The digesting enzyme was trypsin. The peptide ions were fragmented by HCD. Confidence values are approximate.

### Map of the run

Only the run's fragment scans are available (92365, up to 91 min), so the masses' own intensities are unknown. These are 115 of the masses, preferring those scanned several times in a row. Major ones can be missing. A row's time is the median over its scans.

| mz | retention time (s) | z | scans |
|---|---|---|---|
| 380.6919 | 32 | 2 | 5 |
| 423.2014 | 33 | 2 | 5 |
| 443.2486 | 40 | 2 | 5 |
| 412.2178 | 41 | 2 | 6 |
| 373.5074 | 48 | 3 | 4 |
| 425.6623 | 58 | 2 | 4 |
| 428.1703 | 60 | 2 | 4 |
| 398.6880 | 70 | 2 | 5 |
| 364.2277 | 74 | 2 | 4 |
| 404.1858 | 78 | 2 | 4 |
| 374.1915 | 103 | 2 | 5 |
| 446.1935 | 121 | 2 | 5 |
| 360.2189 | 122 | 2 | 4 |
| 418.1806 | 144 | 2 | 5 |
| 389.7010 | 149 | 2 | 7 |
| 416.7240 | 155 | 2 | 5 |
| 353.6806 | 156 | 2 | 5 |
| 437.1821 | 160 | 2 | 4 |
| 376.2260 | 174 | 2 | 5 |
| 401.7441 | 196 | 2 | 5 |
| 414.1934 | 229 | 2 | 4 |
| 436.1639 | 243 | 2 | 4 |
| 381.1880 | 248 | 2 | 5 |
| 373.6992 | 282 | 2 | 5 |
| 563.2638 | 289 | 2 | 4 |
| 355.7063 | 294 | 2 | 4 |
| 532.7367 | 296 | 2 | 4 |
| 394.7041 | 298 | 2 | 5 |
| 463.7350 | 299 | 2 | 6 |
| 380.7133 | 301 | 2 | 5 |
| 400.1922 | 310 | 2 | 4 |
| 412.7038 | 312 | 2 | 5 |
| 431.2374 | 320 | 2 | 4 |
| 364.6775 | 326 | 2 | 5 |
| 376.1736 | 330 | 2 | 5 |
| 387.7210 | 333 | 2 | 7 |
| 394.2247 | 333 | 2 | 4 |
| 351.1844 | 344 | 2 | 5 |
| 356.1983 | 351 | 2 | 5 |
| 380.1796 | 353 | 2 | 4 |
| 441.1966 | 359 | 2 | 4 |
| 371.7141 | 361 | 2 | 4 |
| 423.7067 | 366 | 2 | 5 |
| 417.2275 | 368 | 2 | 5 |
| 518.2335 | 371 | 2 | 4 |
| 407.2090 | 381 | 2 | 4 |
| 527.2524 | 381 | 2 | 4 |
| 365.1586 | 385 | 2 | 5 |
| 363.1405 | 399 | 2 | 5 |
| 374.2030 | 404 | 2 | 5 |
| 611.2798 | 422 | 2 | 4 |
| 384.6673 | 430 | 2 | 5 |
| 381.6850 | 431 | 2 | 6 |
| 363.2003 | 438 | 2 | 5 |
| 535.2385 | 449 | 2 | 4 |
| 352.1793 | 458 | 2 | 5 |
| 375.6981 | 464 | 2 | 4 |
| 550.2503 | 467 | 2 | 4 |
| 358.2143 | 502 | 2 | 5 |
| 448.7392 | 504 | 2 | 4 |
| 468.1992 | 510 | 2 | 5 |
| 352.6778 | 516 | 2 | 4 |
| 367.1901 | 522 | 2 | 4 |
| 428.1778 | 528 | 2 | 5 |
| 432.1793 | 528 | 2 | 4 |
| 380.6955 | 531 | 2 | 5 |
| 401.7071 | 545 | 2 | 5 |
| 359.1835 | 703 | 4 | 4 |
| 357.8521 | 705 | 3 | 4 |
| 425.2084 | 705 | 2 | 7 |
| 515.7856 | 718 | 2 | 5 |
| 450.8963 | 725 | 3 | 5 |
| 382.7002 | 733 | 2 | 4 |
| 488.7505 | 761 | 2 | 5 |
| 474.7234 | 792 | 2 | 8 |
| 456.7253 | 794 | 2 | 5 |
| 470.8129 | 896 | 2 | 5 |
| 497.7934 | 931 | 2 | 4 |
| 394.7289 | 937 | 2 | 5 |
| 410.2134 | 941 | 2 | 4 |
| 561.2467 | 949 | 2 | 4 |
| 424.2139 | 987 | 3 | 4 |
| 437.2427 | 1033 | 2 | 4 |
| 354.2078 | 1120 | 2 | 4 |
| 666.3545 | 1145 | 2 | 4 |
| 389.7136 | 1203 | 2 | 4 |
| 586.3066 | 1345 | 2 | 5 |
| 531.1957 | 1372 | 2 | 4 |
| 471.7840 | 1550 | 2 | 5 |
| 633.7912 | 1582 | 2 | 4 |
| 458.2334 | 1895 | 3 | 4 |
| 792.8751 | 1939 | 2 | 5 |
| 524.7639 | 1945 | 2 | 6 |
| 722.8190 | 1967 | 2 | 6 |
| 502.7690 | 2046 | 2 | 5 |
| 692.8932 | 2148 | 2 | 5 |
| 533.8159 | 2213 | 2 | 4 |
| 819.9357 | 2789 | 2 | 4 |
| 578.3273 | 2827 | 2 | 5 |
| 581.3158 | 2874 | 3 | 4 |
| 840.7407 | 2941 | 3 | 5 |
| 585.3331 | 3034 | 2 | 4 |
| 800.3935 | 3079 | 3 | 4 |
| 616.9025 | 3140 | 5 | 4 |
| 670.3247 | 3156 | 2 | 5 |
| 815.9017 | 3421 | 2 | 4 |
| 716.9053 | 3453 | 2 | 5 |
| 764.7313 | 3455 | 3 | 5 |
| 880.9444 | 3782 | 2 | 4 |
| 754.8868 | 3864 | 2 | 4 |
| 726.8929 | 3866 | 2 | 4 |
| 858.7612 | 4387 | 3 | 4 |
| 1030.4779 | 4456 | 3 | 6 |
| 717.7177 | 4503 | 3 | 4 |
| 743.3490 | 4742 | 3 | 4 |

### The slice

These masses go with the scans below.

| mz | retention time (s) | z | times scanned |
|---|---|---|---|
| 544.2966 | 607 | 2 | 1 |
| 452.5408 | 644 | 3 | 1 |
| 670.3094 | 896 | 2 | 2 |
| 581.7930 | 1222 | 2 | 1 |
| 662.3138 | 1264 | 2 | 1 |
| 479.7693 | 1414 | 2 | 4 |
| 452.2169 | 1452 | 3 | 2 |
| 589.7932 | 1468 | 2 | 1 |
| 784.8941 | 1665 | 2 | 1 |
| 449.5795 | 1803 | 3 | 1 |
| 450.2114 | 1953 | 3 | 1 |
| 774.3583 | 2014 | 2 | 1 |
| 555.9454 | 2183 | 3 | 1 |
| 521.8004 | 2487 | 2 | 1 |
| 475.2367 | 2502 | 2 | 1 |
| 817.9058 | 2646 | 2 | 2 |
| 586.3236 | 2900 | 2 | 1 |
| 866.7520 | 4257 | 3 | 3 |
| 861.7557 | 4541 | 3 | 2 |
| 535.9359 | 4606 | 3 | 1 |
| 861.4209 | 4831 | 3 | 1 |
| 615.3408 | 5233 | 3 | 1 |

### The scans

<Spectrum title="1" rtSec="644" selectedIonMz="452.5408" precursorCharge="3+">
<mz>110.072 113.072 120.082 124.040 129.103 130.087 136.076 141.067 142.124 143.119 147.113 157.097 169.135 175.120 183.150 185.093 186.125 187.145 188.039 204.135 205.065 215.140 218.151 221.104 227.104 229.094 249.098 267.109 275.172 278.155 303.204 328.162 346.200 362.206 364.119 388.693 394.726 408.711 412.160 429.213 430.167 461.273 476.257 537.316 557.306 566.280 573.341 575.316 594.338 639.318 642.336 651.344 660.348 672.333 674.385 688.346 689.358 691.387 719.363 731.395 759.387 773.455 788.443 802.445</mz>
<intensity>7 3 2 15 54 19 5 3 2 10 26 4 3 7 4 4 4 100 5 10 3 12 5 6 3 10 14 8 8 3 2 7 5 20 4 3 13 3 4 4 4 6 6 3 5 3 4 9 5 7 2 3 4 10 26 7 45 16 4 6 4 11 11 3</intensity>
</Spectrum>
Call: GM[Oxidation]TM[Oxidation]DPPGPHGVK [98%]
Fragment ions: 147.113 is y1 | 303.204 is y3 | 537.316 is y5 | 594.338 is y6 | 691.387 is y7 | 346.200 is y7^2 | 788.443 is y8 | 394.726 is y8^2 | 205.065 is b2 | 129.103 is y1-H2O | 130.087 is y1-NH3 | 141.067 is b2-CH4SO | 110.072 is imm. H

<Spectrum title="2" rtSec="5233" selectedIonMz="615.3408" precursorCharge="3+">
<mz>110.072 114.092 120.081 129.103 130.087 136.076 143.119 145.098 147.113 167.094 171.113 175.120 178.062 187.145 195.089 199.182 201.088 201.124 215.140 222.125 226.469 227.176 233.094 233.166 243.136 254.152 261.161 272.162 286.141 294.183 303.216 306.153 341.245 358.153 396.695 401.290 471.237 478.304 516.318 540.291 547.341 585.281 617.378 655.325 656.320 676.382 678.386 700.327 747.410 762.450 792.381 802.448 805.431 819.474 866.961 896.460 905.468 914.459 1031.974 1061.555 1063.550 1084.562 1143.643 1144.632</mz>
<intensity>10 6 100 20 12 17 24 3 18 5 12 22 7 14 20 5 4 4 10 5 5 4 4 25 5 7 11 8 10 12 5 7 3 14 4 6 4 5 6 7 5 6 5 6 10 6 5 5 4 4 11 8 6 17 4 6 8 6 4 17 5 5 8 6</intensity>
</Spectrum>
Call: GLTLGDLIGVLHDFFAR [99%]
Fragment ions: 175.120 is y1 | 540.291 is y4 | 655.325 is y5 | 792.381 is y6 | 396.695 is y6^2 | 905.468 is y7 | 1061.555 is y9 | 171.113 is b2 | 272.162 is b3 | 254.152 is b3-H2O | 143.119 is a2 | 286.141 is int LGD | 110.072 is imm. H | 120.081 is imm. F

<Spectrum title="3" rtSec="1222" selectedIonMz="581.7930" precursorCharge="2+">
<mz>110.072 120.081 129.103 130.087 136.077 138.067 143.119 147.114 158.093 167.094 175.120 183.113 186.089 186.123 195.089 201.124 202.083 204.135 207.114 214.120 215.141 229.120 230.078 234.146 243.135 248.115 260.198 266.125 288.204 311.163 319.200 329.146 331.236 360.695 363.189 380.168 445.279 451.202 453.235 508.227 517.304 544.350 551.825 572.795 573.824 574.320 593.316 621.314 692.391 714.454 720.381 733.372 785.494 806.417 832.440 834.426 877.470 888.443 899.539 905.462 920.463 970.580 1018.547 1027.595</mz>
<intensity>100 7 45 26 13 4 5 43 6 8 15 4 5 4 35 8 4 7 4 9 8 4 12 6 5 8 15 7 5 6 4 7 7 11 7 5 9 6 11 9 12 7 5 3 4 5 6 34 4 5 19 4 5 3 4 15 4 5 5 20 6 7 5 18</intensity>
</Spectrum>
Call: IENMQEVTAK [80%]; NSETGENVAIK selected as M+1 [10%]
Different peptides fit this precursor.
Fragment ions (best match): 147.114 is y1 | 319.200 is y3 | 806.417 is y7 | 920.463 is y8 | 243.135 is b2 | 129.103 is y1-H2O | 130.087 is y1-NH3 | 201.124 is y2-NH3 | 215.141 is a2 | 572.795 is prec-H2O^2

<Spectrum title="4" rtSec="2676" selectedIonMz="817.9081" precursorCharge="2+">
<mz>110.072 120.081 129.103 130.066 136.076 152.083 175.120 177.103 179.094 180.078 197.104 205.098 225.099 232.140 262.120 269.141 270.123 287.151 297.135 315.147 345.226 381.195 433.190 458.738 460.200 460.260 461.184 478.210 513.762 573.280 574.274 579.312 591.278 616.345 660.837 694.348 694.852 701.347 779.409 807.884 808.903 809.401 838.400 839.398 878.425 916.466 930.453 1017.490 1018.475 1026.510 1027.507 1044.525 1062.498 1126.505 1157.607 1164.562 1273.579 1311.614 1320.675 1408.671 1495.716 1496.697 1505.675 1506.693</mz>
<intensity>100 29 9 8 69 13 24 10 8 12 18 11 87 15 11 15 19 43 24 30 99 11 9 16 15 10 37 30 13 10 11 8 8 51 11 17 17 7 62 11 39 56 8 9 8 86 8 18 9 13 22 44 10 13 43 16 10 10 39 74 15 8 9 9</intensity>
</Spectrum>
Call: QWYLQHYGVDIGR [99%]
Fragment ions: 175.120 is y1 | 232.140 is y2 | 345.226 is y3 | 616.345 is y6 | 779.409 is y7 | 916.466 is y8 | 458.738 is y8^2 | 1044.525 is y9 | 1157.607 is y10 | 579.312 is y10^2 | 1320.675 is y11 | 660.837 is y11^2 | 315.147 is b2 | 478.210 is b3 | 1026.510 is y9-H2O | 1027.507 is y9-NH3 | 513.762 is y9-H2O^2 | 297.135 is b2-H2O | 460.200 is b3-H2O | 461.184 is b3-NH3 | 573.280 is b4-H2O | 574.274 is b4-NH3 | 701.347 is b5-H2O | 838.400 is b6-H2O | 1273.579 is b10-NH3 | 287.151 is a2 | 808.903 is prec-H2O^2 | 809.401 is prec-NH3^2 | 110.072 is imm. H | 136.076 is imm. Y

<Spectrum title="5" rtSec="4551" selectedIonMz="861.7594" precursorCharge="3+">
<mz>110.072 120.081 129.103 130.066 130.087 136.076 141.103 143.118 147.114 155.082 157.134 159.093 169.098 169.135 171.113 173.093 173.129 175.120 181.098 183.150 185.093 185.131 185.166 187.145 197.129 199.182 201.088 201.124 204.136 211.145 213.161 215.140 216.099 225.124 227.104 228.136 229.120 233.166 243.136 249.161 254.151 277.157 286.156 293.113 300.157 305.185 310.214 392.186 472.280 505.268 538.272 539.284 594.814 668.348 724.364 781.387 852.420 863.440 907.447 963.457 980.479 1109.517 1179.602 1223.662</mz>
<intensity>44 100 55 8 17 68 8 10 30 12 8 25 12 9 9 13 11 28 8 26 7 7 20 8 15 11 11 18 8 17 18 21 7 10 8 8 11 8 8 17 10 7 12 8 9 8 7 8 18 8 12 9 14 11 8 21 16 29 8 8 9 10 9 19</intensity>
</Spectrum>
Call: VLYEVFPMSFLM[Oxidation]EQAGGQSFTGK selected as M+1 [60%]; VLYEVFPM[Oxidation]SFLMEQAGGQSFTGK selected as M+1 [30%]
The doubt is over which residue is modified.
Fragment ions (best match): 147.114 is y1 | 204.136 is y2 | 305.185 is y3 | 539.284 is y5 | 724.364 is y7 | 781.387 is y8 | 852.420 is y9 | 980.479 is y10 | 1109.517 is y11 | 213.161 is b2 | 505.268 is b4 | 129.103 is y1-H2O | 130.087 is y1-NH3 | 963.457 is y10-NH3 | 185.166 is a2 | 392.186 is int YEV | 120.081 is imm. F | 136.076 is imm. Y

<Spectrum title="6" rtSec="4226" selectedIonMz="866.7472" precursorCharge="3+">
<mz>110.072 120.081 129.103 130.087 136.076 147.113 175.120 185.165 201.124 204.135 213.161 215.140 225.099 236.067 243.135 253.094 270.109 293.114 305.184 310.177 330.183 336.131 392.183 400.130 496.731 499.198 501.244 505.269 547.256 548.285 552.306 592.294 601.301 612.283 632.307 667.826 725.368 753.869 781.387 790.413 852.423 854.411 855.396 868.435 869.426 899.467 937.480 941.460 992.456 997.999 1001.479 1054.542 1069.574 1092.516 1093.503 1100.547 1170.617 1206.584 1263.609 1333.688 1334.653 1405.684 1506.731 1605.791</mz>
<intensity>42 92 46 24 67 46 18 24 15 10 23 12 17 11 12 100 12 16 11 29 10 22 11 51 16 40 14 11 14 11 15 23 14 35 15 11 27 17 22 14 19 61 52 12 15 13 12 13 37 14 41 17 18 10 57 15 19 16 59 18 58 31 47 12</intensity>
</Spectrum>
Call: VLYEVFPM[Oxidation]SFLM[Oxidation]EQAGGQSFTGK [90%]
Fragment ions: 147.113 is y1 | 204.135 is y2 | 305.184 is y3 | 781.387 is y8 | 852.423 is y9 | 213.161 is b2 | 505.269 is b4 | 129.103 is y1-H2O | 130.087 is y1-NH3 | 185.165 is a2 | 392.183 is int YEV | 120.081 is imm. F | 136.076 is imm. Y
Looks chimeric with: EASIYTGITIAEYFR/2 at m/z 867.45, with 175.120 is y1 | 899.467 is y7 | 1069.574 is y9 | 1170.617 is y10 | 1333.688 is y11

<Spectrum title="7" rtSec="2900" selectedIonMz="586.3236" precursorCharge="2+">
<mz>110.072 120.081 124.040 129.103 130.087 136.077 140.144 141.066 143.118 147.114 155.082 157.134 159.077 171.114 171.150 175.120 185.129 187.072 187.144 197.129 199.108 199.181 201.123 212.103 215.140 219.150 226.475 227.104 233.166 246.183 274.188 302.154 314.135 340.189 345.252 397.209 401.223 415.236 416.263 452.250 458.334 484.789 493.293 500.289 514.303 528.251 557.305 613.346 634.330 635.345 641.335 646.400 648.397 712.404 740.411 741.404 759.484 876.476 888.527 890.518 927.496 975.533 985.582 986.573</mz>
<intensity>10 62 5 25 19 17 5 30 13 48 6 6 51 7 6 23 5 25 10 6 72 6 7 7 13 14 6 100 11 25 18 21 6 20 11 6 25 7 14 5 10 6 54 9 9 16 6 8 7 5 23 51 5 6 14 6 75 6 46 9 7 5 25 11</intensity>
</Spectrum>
Call: GEPEIGMLVVK [99%]
Fragment ions: 147.114 is y1 | 246.183 is y2 | 345.252 is y3 | 458.334 is y4 | 646.400 is y6 | 759.484 is y7 | 888.527 is y8 | 985.582 is y9 | 493.293 is y9^2 | 187.072 is b2 | 129.103 is y1-H2O | 130.087 is y1-NH3 | 159.077 is a2 | 302.154 is int IGM | 340.189 is int PEI | 397.209 is int PEIG | 401.223 is int GMLV | 415.236 is int IGML | 528.251 is int PEIGM | 641.335 is int PEIGML

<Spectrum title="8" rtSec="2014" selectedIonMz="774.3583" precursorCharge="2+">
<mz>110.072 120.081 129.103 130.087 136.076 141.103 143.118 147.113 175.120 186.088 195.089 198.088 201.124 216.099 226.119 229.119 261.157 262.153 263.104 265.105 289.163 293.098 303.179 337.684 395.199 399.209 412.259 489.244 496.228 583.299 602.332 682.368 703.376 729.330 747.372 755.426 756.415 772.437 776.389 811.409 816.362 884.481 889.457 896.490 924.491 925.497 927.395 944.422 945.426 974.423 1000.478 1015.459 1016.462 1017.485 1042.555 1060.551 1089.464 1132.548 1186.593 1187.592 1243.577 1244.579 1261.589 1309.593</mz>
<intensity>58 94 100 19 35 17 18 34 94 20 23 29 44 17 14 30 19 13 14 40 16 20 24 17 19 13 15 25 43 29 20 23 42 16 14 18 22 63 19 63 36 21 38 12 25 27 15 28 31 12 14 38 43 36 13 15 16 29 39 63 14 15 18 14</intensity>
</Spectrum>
Call: ASGAEDQWTLAENR [99%]
Fragment ions: 175.120 is y1 | 289.163 is y2 | 489.244 is y4 | 602.332 is y5 | 703.376 is y6 | 889.457 is y7 | 1132.548 is y9 | 1261.589 is y10 | 216.099 is b3 | 1243.577 is y10-H2O | 198.088 is b3-H2O | 1244.579 is y10-H2O M+1

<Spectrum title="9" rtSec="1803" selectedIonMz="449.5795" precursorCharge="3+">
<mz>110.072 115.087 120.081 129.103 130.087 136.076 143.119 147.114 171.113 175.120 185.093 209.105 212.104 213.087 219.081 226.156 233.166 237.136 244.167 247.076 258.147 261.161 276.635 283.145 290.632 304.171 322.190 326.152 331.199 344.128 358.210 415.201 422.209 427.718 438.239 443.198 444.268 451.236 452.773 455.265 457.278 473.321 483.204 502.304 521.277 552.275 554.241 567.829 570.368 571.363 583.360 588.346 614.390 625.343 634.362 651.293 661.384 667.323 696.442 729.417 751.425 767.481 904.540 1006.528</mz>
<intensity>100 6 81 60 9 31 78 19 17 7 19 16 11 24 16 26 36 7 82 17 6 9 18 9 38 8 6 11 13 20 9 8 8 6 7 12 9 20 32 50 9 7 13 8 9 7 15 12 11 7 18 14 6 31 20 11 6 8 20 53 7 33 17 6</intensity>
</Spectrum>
Call: PDMVHALKPNPK [99%]
Fragment ions: 147.114 is y1 | 244.167 is y2 | 358.210 is y3 | 455.265 is y4 | 583.360 is y5 | 696.442 is y6 | 767.481 is y7 | 904.540 is y8 | 452.773 is y8^2 | 502.304 is y9^2 | 567.829 is y10^2 | 625.343 is y11^2 | 213.087 is b2 | 344.128 is b3 | 443.198 is b4 | 290.632 is b5^2 | 651.293 is b6 | 326.152 is b6^2 | 129.103 is y1-H2O | 130.087 is y1-NH3 | 226.156 is y2-H2O | 438.239 is y4-NH3 | 185.093 is a2 | 415.201 is a4 | 209.105 is int HA | 212.104 is int PN | 219.081 is int DM-CO | 237.136 is int VH | 247.076 is int DM | 322.190 is int HAL | 483.204 is int DMVH | 110.072 is imm. H

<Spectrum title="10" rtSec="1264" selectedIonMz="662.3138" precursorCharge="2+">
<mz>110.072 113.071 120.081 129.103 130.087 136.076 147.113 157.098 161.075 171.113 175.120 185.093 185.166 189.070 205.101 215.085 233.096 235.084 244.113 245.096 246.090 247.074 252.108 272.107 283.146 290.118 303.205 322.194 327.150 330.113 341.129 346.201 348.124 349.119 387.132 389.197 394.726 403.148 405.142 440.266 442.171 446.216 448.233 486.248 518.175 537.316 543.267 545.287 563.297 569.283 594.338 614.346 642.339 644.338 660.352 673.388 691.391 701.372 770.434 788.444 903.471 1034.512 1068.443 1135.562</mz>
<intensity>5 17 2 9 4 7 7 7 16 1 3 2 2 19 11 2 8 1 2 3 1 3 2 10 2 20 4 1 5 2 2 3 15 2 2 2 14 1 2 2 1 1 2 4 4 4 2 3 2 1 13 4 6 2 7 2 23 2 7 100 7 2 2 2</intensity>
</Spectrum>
Compared with scan 1, the neutral mass is about 31.99 Da lighter. Shared peaks include that scan's y1, y3, y5, y6, y7, y7^2, y8 and y8^2.
Call: GMTMDPPGPHGVK [99%]
Fragment ions: 147.113 is y1 | 303.205 is y3 | 440.266 is y4 | 537.316 is y5 | 594.338 is y6 | 691.391 is y7 | 346.201 is y7^2 | 788.444 is y8 | 394.726 is y8^2 | 903.471 is y9 | 1034.512 is y10 | 1135.562 is y11 | 189.070 is b2 | 290.118 is b3 | 129.103 is y1-H2O | 130.087 is y1-NH3 | 272.107 is b3-H2O | 403.148 is b4-H2O | 518.175 is b5-H2O | 161.075 is a2 | 157.098 is int GV | 205.101 is int MT-CO | 215.085 is int MT-H2O | 233.096 is int MT | 247.074 is int MD | 330.113 is int TMD-H2O | 348.124 is int TMD | 389.197 is int PGPH | 446.216 is int PGPHG | 486.248 is int PPGPH | 543.267 is int PPGPHG | 545.287 is int PGPHGV | 110.072 is imm. H

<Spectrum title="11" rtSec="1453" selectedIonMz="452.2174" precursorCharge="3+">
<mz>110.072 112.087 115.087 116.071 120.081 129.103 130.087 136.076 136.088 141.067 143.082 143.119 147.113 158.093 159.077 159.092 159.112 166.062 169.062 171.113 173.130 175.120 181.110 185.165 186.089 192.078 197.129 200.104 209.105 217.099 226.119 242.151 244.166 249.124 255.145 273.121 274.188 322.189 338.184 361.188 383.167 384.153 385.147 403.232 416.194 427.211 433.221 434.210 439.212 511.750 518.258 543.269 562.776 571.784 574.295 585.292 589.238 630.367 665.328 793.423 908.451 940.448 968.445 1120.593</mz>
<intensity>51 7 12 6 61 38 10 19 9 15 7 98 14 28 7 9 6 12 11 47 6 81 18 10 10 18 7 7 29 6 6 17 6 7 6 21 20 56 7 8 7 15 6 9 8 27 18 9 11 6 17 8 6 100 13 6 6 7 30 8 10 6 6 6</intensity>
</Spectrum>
Call: ANFNDKFDEVR [99%]
Fragment ions: 175.120 is y1 | 274.188 is y2 | 403.232 is y3 | 518.258 is y4 | 665.328 is y5 | 793.423 is y6 | 908.451 is y7 | 511.750 is y8^2 | 186.089 is b2 | 169.062 is b2-NH3 | 158.093 is a2 | 112.087 is imm. R-NH3 | 120.081 is imm. F

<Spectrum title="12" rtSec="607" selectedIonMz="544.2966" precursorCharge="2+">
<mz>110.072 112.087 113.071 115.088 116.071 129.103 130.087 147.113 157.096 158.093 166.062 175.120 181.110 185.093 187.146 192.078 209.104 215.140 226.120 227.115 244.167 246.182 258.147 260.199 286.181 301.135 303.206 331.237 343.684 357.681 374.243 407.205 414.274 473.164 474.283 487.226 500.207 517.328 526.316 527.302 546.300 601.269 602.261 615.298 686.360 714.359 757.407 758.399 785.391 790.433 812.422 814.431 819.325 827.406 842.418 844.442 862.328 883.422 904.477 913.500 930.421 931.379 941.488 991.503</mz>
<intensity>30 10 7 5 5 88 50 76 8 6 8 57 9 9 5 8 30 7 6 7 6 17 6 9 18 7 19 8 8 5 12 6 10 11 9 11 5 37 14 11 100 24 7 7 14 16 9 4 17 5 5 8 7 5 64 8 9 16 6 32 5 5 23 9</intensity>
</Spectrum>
Call: SRQDNIAGVK [99%]
Fragment ions: 147.113 is y1 | 246.182 is y2 | 303.206 is y3 | 374.243 is y4 | 244.167 is y5^2 | 844.442 is y8 | 487.226 is b4 | 601.269 is b5 | 301.135 is b5^2 | 714.359 is b6 | 357.681 is b6^2 | 785.391 is b7 | 842.418 is b8 | 941.488 is b9 | 129.103 is y1-H2O | 130.087 is y1-NH3 | 286.181 is y3-NH3 | 227.115 is b2-NH3 | 686.360 is a6 | 112.087 is imm. R-NH3

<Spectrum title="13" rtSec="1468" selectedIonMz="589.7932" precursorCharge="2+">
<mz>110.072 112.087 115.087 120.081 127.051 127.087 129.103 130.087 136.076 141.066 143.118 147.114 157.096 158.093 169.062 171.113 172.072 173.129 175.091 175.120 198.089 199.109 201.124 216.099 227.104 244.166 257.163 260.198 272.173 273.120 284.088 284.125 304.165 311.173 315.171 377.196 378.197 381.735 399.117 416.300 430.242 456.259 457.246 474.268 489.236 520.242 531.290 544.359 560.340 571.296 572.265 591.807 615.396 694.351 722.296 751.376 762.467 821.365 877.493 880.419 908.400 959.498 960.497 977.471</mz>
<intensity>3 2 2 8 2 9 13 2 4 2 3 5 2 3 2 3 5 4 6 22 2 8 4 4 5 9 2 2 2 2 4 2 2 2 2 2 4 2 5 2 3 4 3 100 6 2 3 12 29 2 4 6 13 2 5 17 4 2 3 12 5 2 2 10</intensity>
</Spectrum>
Call: EGDDFAGALKR [99%]
Fragment ions: 175.120 is y1 | 416.300 is y3 | 544.359 is y5 | 615.396 is y6 | 762.467 is y7 | 381.735 is y7^2 | 877.493 is y8 | 158.093 is y1-NH3 | 430.242 is y8-H2O^2 | 169.062 is b2-H2O | 284.088 is b3-H2O | 399.117 is b4-H2O | 112.087 is imm. R-NH3 | 120.081 is imm. F

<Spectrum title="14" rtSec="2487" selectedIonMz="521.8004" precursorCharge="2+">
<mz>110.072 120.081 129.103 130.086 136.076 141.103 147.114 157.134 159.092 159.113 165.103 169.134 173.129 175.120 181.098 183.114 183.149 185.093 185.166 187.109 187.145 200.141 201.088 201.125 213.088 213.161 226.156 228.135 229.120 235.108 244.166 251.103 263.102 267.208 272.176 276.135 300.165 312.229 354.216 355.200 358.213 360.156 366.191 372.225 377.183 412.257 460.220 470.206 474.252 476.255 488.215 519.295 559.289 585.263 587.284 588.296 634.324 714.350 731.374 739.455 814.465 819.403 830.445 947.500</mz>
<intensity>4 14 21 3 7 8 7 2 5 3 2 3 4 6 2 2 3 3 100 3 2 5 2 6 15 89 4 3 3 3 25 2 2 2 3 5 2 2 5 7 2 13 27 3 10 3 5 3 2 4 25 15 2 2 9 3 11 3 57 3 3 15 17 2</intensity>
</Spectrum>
Call: VIVPDFQPK [99%]
Fragment ions: 147.114 is y1 | 244.166 is y2 | 372.225 is y3 | 519.295 is y4 | 634.324 is y5 | 731.374 is y6 | 366.191 is y6^2 | 830.445 is y7 | 213.161 is b2 | 312.229 is b3 | 129.103 is y1-H2O | 130.086 is y1-NH3 | 226.156 is y2-H2O | 354.216 is y3-H2O | 355.200 is y3-NH3 | 714.350 is y6-NH3 | 185.166 is a2 | 185.093 is int PD-CO | 213.088 is int PD | 235.108 is int DF-CO | 263.102 is int DF | 276.135 is int FQ | 360.156 is int PDF | 488.215 is int PDFQ | 120.081 is imm. F

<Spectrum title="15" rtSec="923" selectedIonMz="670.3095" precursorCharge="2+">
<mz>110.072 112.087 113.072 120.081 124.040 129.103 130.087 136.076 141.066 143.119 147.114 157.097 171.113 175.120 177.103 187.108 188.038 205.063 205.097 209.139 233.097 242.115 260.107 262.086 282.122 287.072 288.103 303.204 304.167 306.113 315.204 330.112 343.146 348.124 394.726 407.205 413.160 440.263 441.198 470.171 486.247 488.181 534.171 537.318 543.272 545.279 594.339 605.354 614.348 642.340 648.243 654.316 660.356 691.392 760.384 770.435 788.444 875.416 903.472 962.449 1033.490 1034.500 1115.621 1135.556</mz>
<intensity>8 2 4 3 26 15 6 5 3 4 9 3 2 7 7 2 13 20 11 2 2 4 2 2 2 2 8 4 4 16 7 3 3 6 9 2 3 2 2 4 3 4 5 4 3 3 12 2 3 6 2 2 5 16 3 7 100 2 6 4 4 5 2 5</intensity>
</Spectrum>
Against scan 1, the neutral mass is about 16.00 Da lighter. Recurring here: scan 1's b2, y1, y3, y5, y6, y7, y8 and y8^2.
Call: GM[Oxidation]TMDPPGPHGVK [99%]
Fragment ions: 147.114 is y1 | 303.204 is y3 | 440.263 is y4 | 537.318 is y5 | 594.339 is y6 | 691.392 is y7 | 788.444 is y8 | 394.726 is y8^2 | 903.472 is y9 | 1135.556 is y11 | 205.063 is b2 | 306.113 is b3 | 129.103 is y1-H2O | 130.087 is y1-NH3 | 141.066 is b2-CH4SO | 242.115 is b3-CH4SO | 288.103 is b3-H2O | 488.181 is b5-CH4SO | 534.171 is b5-H2O | 157.097 is int GV | 233.097 is int TM | 330.112 is int TMD-H2O | 348.124 is int TMD | 486.247 is int PPGPH | 543.272 is int PPGPHG | 110.072 is imm. H

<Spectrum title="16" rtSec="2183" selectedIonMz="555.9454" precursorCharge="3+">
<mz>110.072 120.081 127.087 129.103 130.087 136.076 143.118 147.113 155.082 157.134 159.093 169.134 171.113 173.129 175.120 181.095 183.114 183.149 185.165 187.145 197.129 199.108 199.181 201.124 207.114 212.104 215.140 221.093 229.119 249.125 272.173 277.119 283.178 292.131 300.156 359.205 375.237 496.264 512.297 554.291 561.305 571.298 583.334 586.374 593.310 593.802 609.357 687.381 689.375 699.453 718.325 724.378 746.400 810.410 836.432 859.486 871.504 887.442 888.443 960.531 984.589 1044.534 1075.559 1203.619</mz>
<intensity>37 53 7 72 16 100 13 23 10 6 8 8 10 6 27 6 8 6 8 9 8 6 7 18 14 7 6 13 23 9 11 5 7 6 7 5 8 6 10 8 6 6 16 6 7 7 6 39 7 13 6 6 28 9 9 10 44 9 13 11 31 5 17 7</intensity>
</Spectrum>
Call: IDAYQDTLYAHSLR [99%]
Fragment ions: 175.120 is y1 | 375.237 is y3 | 512.297 is y4 | 583.334 is y5 | 746.400 is y6 | 859.486 is y7 | 960.531 is y8 | 1075.559 is y9 | 1203.619 is y10 | 229.119 is b2 | 300.156 is b3 | 593.310 is y10-H2O^2 | 593.802 is y10-NH3^2 | 201.124 is a2 | 110.072 is imm. H | 136.076 is imm. Y

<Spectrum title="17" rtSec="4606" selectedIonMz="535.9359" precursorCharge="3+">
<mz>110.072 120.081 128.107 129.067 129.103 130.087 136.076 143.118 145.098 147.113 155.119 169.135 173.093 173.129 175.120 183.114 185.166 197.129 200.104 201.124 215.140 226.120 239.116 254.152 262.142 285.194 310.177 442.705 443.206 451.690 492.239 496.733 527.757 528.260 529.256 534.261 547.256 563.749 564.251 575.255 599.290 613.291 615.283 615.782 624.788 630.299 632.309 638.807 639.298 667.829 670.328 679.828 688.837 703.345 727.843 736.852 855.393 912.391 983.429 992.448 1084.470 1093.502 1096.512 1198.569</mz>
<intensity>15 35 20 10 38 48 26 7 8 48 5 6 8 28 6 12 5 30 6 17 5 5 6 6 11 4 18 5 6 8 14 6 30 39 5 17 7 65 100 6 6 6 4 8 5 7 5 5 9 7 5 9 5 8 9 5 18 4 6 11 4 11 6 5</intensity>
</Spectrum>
Call: VTAAGITHGMDELYK [99%]
Fragment ions: 147.113 is y1 | 310.177 is y2 | 855.393 is y7 | 992.448 is y8 | 496.733 is y8^2 | 1093.502 is y9 | 547.256 is y9^2 | 632.309 is y11^2 | 667.829 is y12^2 | 703.345 is y13^2 | 201.124 is b2 | 527.757 is b11^2 | 129.103 is y1-H2O | 130.087 is y1-NH3 | 183.114 is b2-H2O | 254.152 is b3-H2O | 173.129 is a2 | 200.104 is int AAG | 110.072 is imm. H | 136.076 is imm. Y | 528.260 is b11^2 M+1

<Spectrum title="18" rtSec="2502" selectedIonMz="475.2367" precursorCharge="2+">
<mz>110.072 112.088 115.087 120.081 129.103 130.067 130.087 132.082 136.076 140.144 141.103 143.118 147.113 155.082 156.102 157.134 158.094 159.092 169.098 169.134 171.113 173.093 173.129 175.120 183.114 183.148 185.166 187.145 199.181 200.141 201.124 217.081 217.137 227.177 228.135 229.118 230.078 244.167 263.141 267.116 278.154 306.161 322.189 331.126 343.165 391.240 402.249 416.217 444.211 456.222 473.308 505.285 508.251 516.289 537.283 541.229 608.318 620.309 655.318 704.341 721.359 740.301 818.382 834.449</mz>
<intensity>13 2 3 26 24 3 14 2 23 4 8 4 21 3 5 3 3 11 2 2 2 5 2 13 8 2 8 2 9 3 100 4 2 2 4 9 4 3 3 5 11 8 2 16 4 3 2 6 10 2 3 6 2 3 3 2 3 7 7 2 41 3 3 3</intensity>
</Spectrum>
Call: DLTDNLMK [99%]
Fragment ions: 147.113 is y1 | 278.154 is y2 | 391.240 is y3 | 505.285 is y4 | 620.309 is y5 | 721.359 is y6 | 834.449 is y7 | 229.118 is b2 | 129.103 is y1-H2O | 130.087 is y1-NH3 | 704.341 is y6-NH3 | 541.229 is b5-H2O | 201.124 is a2 | 200.141 is int NL-CO | 217.081 is int TD | 228.135 is int NL | 230.078 is int DN | 331.126 is int TDN | 343.165 is int DNL | 444.211 is int LTDN

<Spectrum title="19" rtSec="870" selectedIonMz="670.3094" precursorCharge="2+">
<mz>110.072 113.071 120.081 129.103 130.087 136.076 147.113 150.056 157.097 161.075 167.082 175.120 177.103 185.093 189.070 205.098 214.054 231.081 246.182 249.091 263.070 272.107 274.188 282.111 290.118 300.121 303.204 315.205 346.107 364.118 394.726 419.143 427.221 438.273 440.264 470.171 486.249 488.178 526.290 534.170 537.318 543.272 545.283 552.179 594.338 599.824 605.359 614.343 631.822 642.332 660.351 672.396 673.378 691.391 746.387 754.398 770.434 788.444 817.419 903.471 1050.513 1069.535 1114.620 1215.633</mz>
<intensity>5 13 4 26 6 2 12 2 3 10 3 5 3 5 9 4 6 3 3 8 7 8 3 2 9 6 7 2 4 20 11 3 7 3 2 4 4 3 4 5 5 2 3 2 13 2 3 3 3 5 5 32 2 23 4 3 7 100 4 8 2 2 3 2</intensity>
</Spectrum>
Same precursor as scan 15. A modification may sit on another residue here, which would move the fragments between the two sites. Recurring here: that scan's y3, y4, y5, y6, y7, y8, y8^2 and y9.
Call: GMTM[Oxidation]DPPGPHGVK [99%]
Fragment ions: 147.113 is y1 | 246.182 is y2 | 303.204 is y3 | 440.264 is y4 | 537.318 is y5 | 594.338 is y6 | 691.391 is y7 | 788.444 is y8 | 394.726 is y8^2 | 903.471 is y9 | 1050.513 is y10 | 189.070 is b2 | 290.118 is b3 | 552.179 is b5 | 129.103 is y1-H2O | 130.087 is y1-NH3 | 272.107 is b3-H2O | 419.143 is b4-H2O | 534.170 is b5-H2O | 161.075 is a2 | 157.097 is int GV | 231.081 is int TM[Oxidation]-H2O | 249.091 is int TM[Oxidation] | 263.070 is int M[Oxidation]D | 346.107 is int TM[Oxidation]D-H2O | 364.118 is int TM[Oxidation]D | 486.249 is int PPGPH | 543.272 is int PPGPHG | 545.283 is int PGPHGV | 110.072 is imm. H

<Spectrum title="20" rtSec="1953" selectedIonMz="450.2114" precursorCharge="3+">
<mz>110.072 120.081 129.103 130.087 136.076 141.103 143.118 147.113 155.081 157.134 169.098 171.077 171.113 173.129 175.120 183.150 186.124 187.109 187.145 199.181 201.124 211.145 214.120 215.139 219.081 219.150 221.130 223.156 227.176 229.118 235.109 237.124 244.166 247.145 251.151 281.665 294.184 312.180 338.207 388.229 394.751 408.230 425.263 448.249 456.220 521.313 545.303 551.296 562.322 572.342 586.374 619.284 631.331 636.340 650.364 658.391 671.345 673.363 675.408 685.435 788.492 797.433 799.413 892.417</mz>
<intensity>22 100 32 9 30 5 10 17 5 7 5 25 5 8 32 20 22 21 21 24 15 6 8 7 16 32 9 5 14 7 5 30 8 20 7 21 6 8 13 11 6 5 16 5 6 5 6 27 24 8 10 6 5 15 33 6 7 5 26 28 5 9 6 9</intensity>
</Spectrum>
Call: DMPLSSVYHDGK [80%]
Fragment ions: 147.113 is y1 | 456.220 is y4 | 619.284 is y5 | 892.417 is y8 | 129.103 is y1-H2O | 130.087 is y1-NH3 | 186.124 is y2-H2O | 187.109 is y2-NH3 | 219.081 is a2 | 110.072 is imm. H | 136.076 is imm. Y
Looks chimeric with: VFVYGVGR/2 at m/z 448.75, with 175.120 is y1 | 247.145 is b2 | 388.229 is y4 | 551.296 is y5 | 650.364 is y6 | 797.433 is y7

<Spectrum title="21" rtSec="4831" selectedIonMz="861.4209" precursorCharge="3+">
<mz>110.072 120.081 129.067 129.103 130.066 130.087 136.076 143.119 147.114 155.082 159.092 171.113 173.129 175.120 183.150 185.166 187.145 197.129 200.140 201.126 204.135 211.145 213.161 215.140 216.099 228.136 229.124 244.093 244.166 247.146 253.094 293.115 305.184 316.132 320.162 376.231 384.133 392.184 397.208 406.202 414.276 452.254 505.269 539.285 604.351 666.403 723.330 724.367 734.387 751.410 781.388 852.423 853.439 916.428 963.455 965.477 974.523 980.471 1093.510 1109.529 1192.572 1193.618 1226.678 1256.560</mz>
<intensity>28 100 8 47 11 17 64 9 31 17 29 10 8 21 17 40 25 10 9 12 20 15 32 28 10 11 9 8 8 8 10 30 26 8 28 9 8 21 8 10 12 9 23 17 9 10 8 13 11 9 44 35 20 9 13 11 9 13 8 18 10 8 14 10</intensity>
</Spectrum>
Against scan 6, this peptide measures about 15.98 Da lighter. Recurring here: scan 6's b2, b4, y1, y2, y3, y8 and y9.
Call: VLYEVFPMSFLM[Oxidation]EQAGGQSFTGK [85%]; VLYEVFPM[Oxidation]SFLMEQAGGQSFTGK [5%]
The doubt is over which residue is modified.
Fragment ions (best match): 147.114 is y1 | 204.135 is y2 | 305.184 is y3 | 452.254 is y4 | 539.285 is y5 | 724.367 is y7 | 781.388 is y8 | 852.423 is y9 | 1109.529 is y11 | 1256.560 is y12 | 916.428 is y17^2 | 213.161 is b2 | 505.269 is b4 | 751.410 is b6 | 129.103 is y1-H2O | 130.087 is y1-NH3 | 963.455 is y10-NH3 | 1192.572 is y12-CH4SO | 185.166 is a2 | 129.067 is int AG | 216.099 is int QS | 247.146 is int VF | 293.115 is int YE | 316.132 is int PMS | 392.184 is int YEV | 406.202 is int LYE | 120.081 is imm. F | 136.076 is imm. Y

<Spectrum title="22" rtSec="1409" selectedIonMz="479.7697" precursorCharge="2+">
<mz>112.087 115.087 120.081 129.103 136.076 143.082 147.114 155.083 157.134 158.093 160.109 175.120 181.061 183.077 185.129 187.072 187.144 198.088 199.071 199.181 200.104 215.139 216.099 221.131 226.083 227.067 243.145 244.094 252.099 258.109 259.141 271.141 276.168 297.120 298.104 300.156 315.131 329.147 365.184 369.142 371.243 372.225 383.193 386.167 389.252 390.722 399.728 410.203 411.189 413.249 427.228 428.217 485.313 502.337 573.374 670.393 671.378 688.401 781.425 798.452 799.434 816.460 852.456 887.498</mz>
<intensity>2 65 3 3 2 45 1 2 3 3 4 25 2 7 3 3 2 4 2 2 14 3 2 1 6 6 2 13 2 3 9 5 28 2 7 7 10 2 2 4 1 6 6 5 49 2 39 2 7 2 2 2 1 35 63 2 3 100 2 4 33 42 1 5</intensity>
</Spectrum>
Call: AAQDALLTR [99%]
Fragment ions: 175.120 is y1 | 276.168 is y2 | 389.252 is y3 | 502.337 is y4 | 573.374 is y5 | 688.401 is y6 | 816.460 is y7 | 887.498 is y8 | 143.082 is b2 | 271.141 is b3 | 386.167 is b4 | 158.093 is y1-NH3 | 259.141 is y2-NH3 | 371.243 is y3-H2O | 372.225 is y3-NH3 | 485.313 is y4-NH3 | 670.393 is y6-H2O | 671.378 is y6-NH3 | 798.452 is y7-H2O | 799.434 is y7-NH3 | 399.728 is y7-H2O^2 | 369.142 is b4-NH3 | 115.087 is a2 | 243.145 is a3 | 157.134 is int AL-CO | 185.129 is int AL | 187.072 is int DA | 187.144 is int LT-CO | 200.104 is int AQ | 215.139 is int LT | 216.099 is int QD-CO | 244.094 is int QD | 300.156 is int DAL | 315.131 is int AQD | 428.217 is int QDAL | 112.087 is imm. R-NH3

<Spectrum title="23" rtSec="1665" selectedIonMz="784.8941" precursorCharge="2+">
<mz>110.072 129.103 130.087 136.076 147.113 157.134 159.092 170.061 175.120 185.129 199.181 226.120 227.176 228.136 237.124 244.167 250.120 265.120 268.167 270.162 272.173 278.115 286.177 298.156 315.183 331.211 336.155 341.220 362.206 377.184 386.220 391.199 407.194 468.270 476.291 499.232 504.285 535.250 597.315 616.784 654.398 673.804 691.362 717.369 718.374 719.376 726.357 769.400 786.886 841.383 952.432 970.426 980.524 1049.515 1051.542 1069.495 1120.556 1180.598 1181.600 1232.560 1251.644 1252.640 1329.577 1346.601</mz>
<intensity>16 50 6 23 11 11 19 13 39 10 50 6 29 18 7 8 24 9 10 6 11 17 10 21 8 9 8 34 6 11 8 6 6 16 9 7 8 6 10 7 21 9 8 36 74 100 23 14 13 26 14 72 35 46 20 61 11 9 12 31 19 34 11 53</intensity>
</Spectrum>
Call: ALTYAPSSSSEISQK [90%]
Fragment ions: 147.113 is y1 | 362.206 is y3 | 691.362 is y6 | 1049.515 is y10 | 1120.556 is y11 | 185.129 is b2 | 286.177 is b3 | 129.103 is y1-H2O | 130.087 is y1-NH3 | 268.167 is b3-H2O | 157.134 is a2 | 136.076 is imm. Y

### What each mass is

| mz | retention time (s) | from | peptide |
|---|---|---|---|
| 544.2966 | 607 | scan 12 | SRQDNIAGVK |
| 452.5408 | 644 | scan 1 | GM[Oxidation]TM[Oxidation]DPPGPHGVK |
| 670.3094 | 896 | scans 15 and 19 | GMTM[Oxidation]DPPGPHGVK |
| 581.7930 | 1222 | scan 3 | IENMQEVTAK (uncertain) |
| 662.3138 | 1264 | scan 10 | GMTMDPPGPHGVK |
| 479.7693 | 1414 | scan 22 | AAQDALLTR |
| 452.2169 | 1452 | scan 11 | ANFNDKFDEVR |
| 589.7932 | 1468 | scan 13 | EGDDFAGALKR |
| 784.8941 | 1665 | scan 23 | ALTYAPSSSSEISQK |
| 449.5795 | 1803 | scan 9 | PDMVHALKPNPK |
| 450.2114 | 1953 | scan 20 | DMPLSSVYHDGK (uncertain) |
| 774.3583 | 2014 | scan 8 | ASGAEDQWTLAENR |
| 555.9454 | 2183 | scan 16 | IDAYQDTLYAHSLR |
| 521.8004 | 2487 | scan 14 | VIVPDFQPK |
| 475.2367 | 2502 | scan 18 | DLTDNLMK |
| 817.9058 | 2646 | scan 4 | QWYLQHYGVDIGR |
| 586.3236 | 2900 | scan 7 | GEPEIGMLVVK |
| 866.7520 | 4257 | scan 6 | VLYEVFPM[Oxidation]SFLM[Oxidation]EQAGGQSFTGK |
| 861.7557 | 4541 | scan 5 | VLYEVFPMSFLM[Oxidation]EQAGGQSFTGK selected as M+1 (site uncertain) |
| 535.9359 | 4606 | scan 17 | VTAAGITHGMDELYK |
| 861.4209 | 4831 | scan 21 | VLYEVFPMSFLM[Oxidation]EQAGGQSFTGK (site uncertain) |
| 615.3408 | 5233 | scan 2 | GLTLGDLIGVLHDFFAR |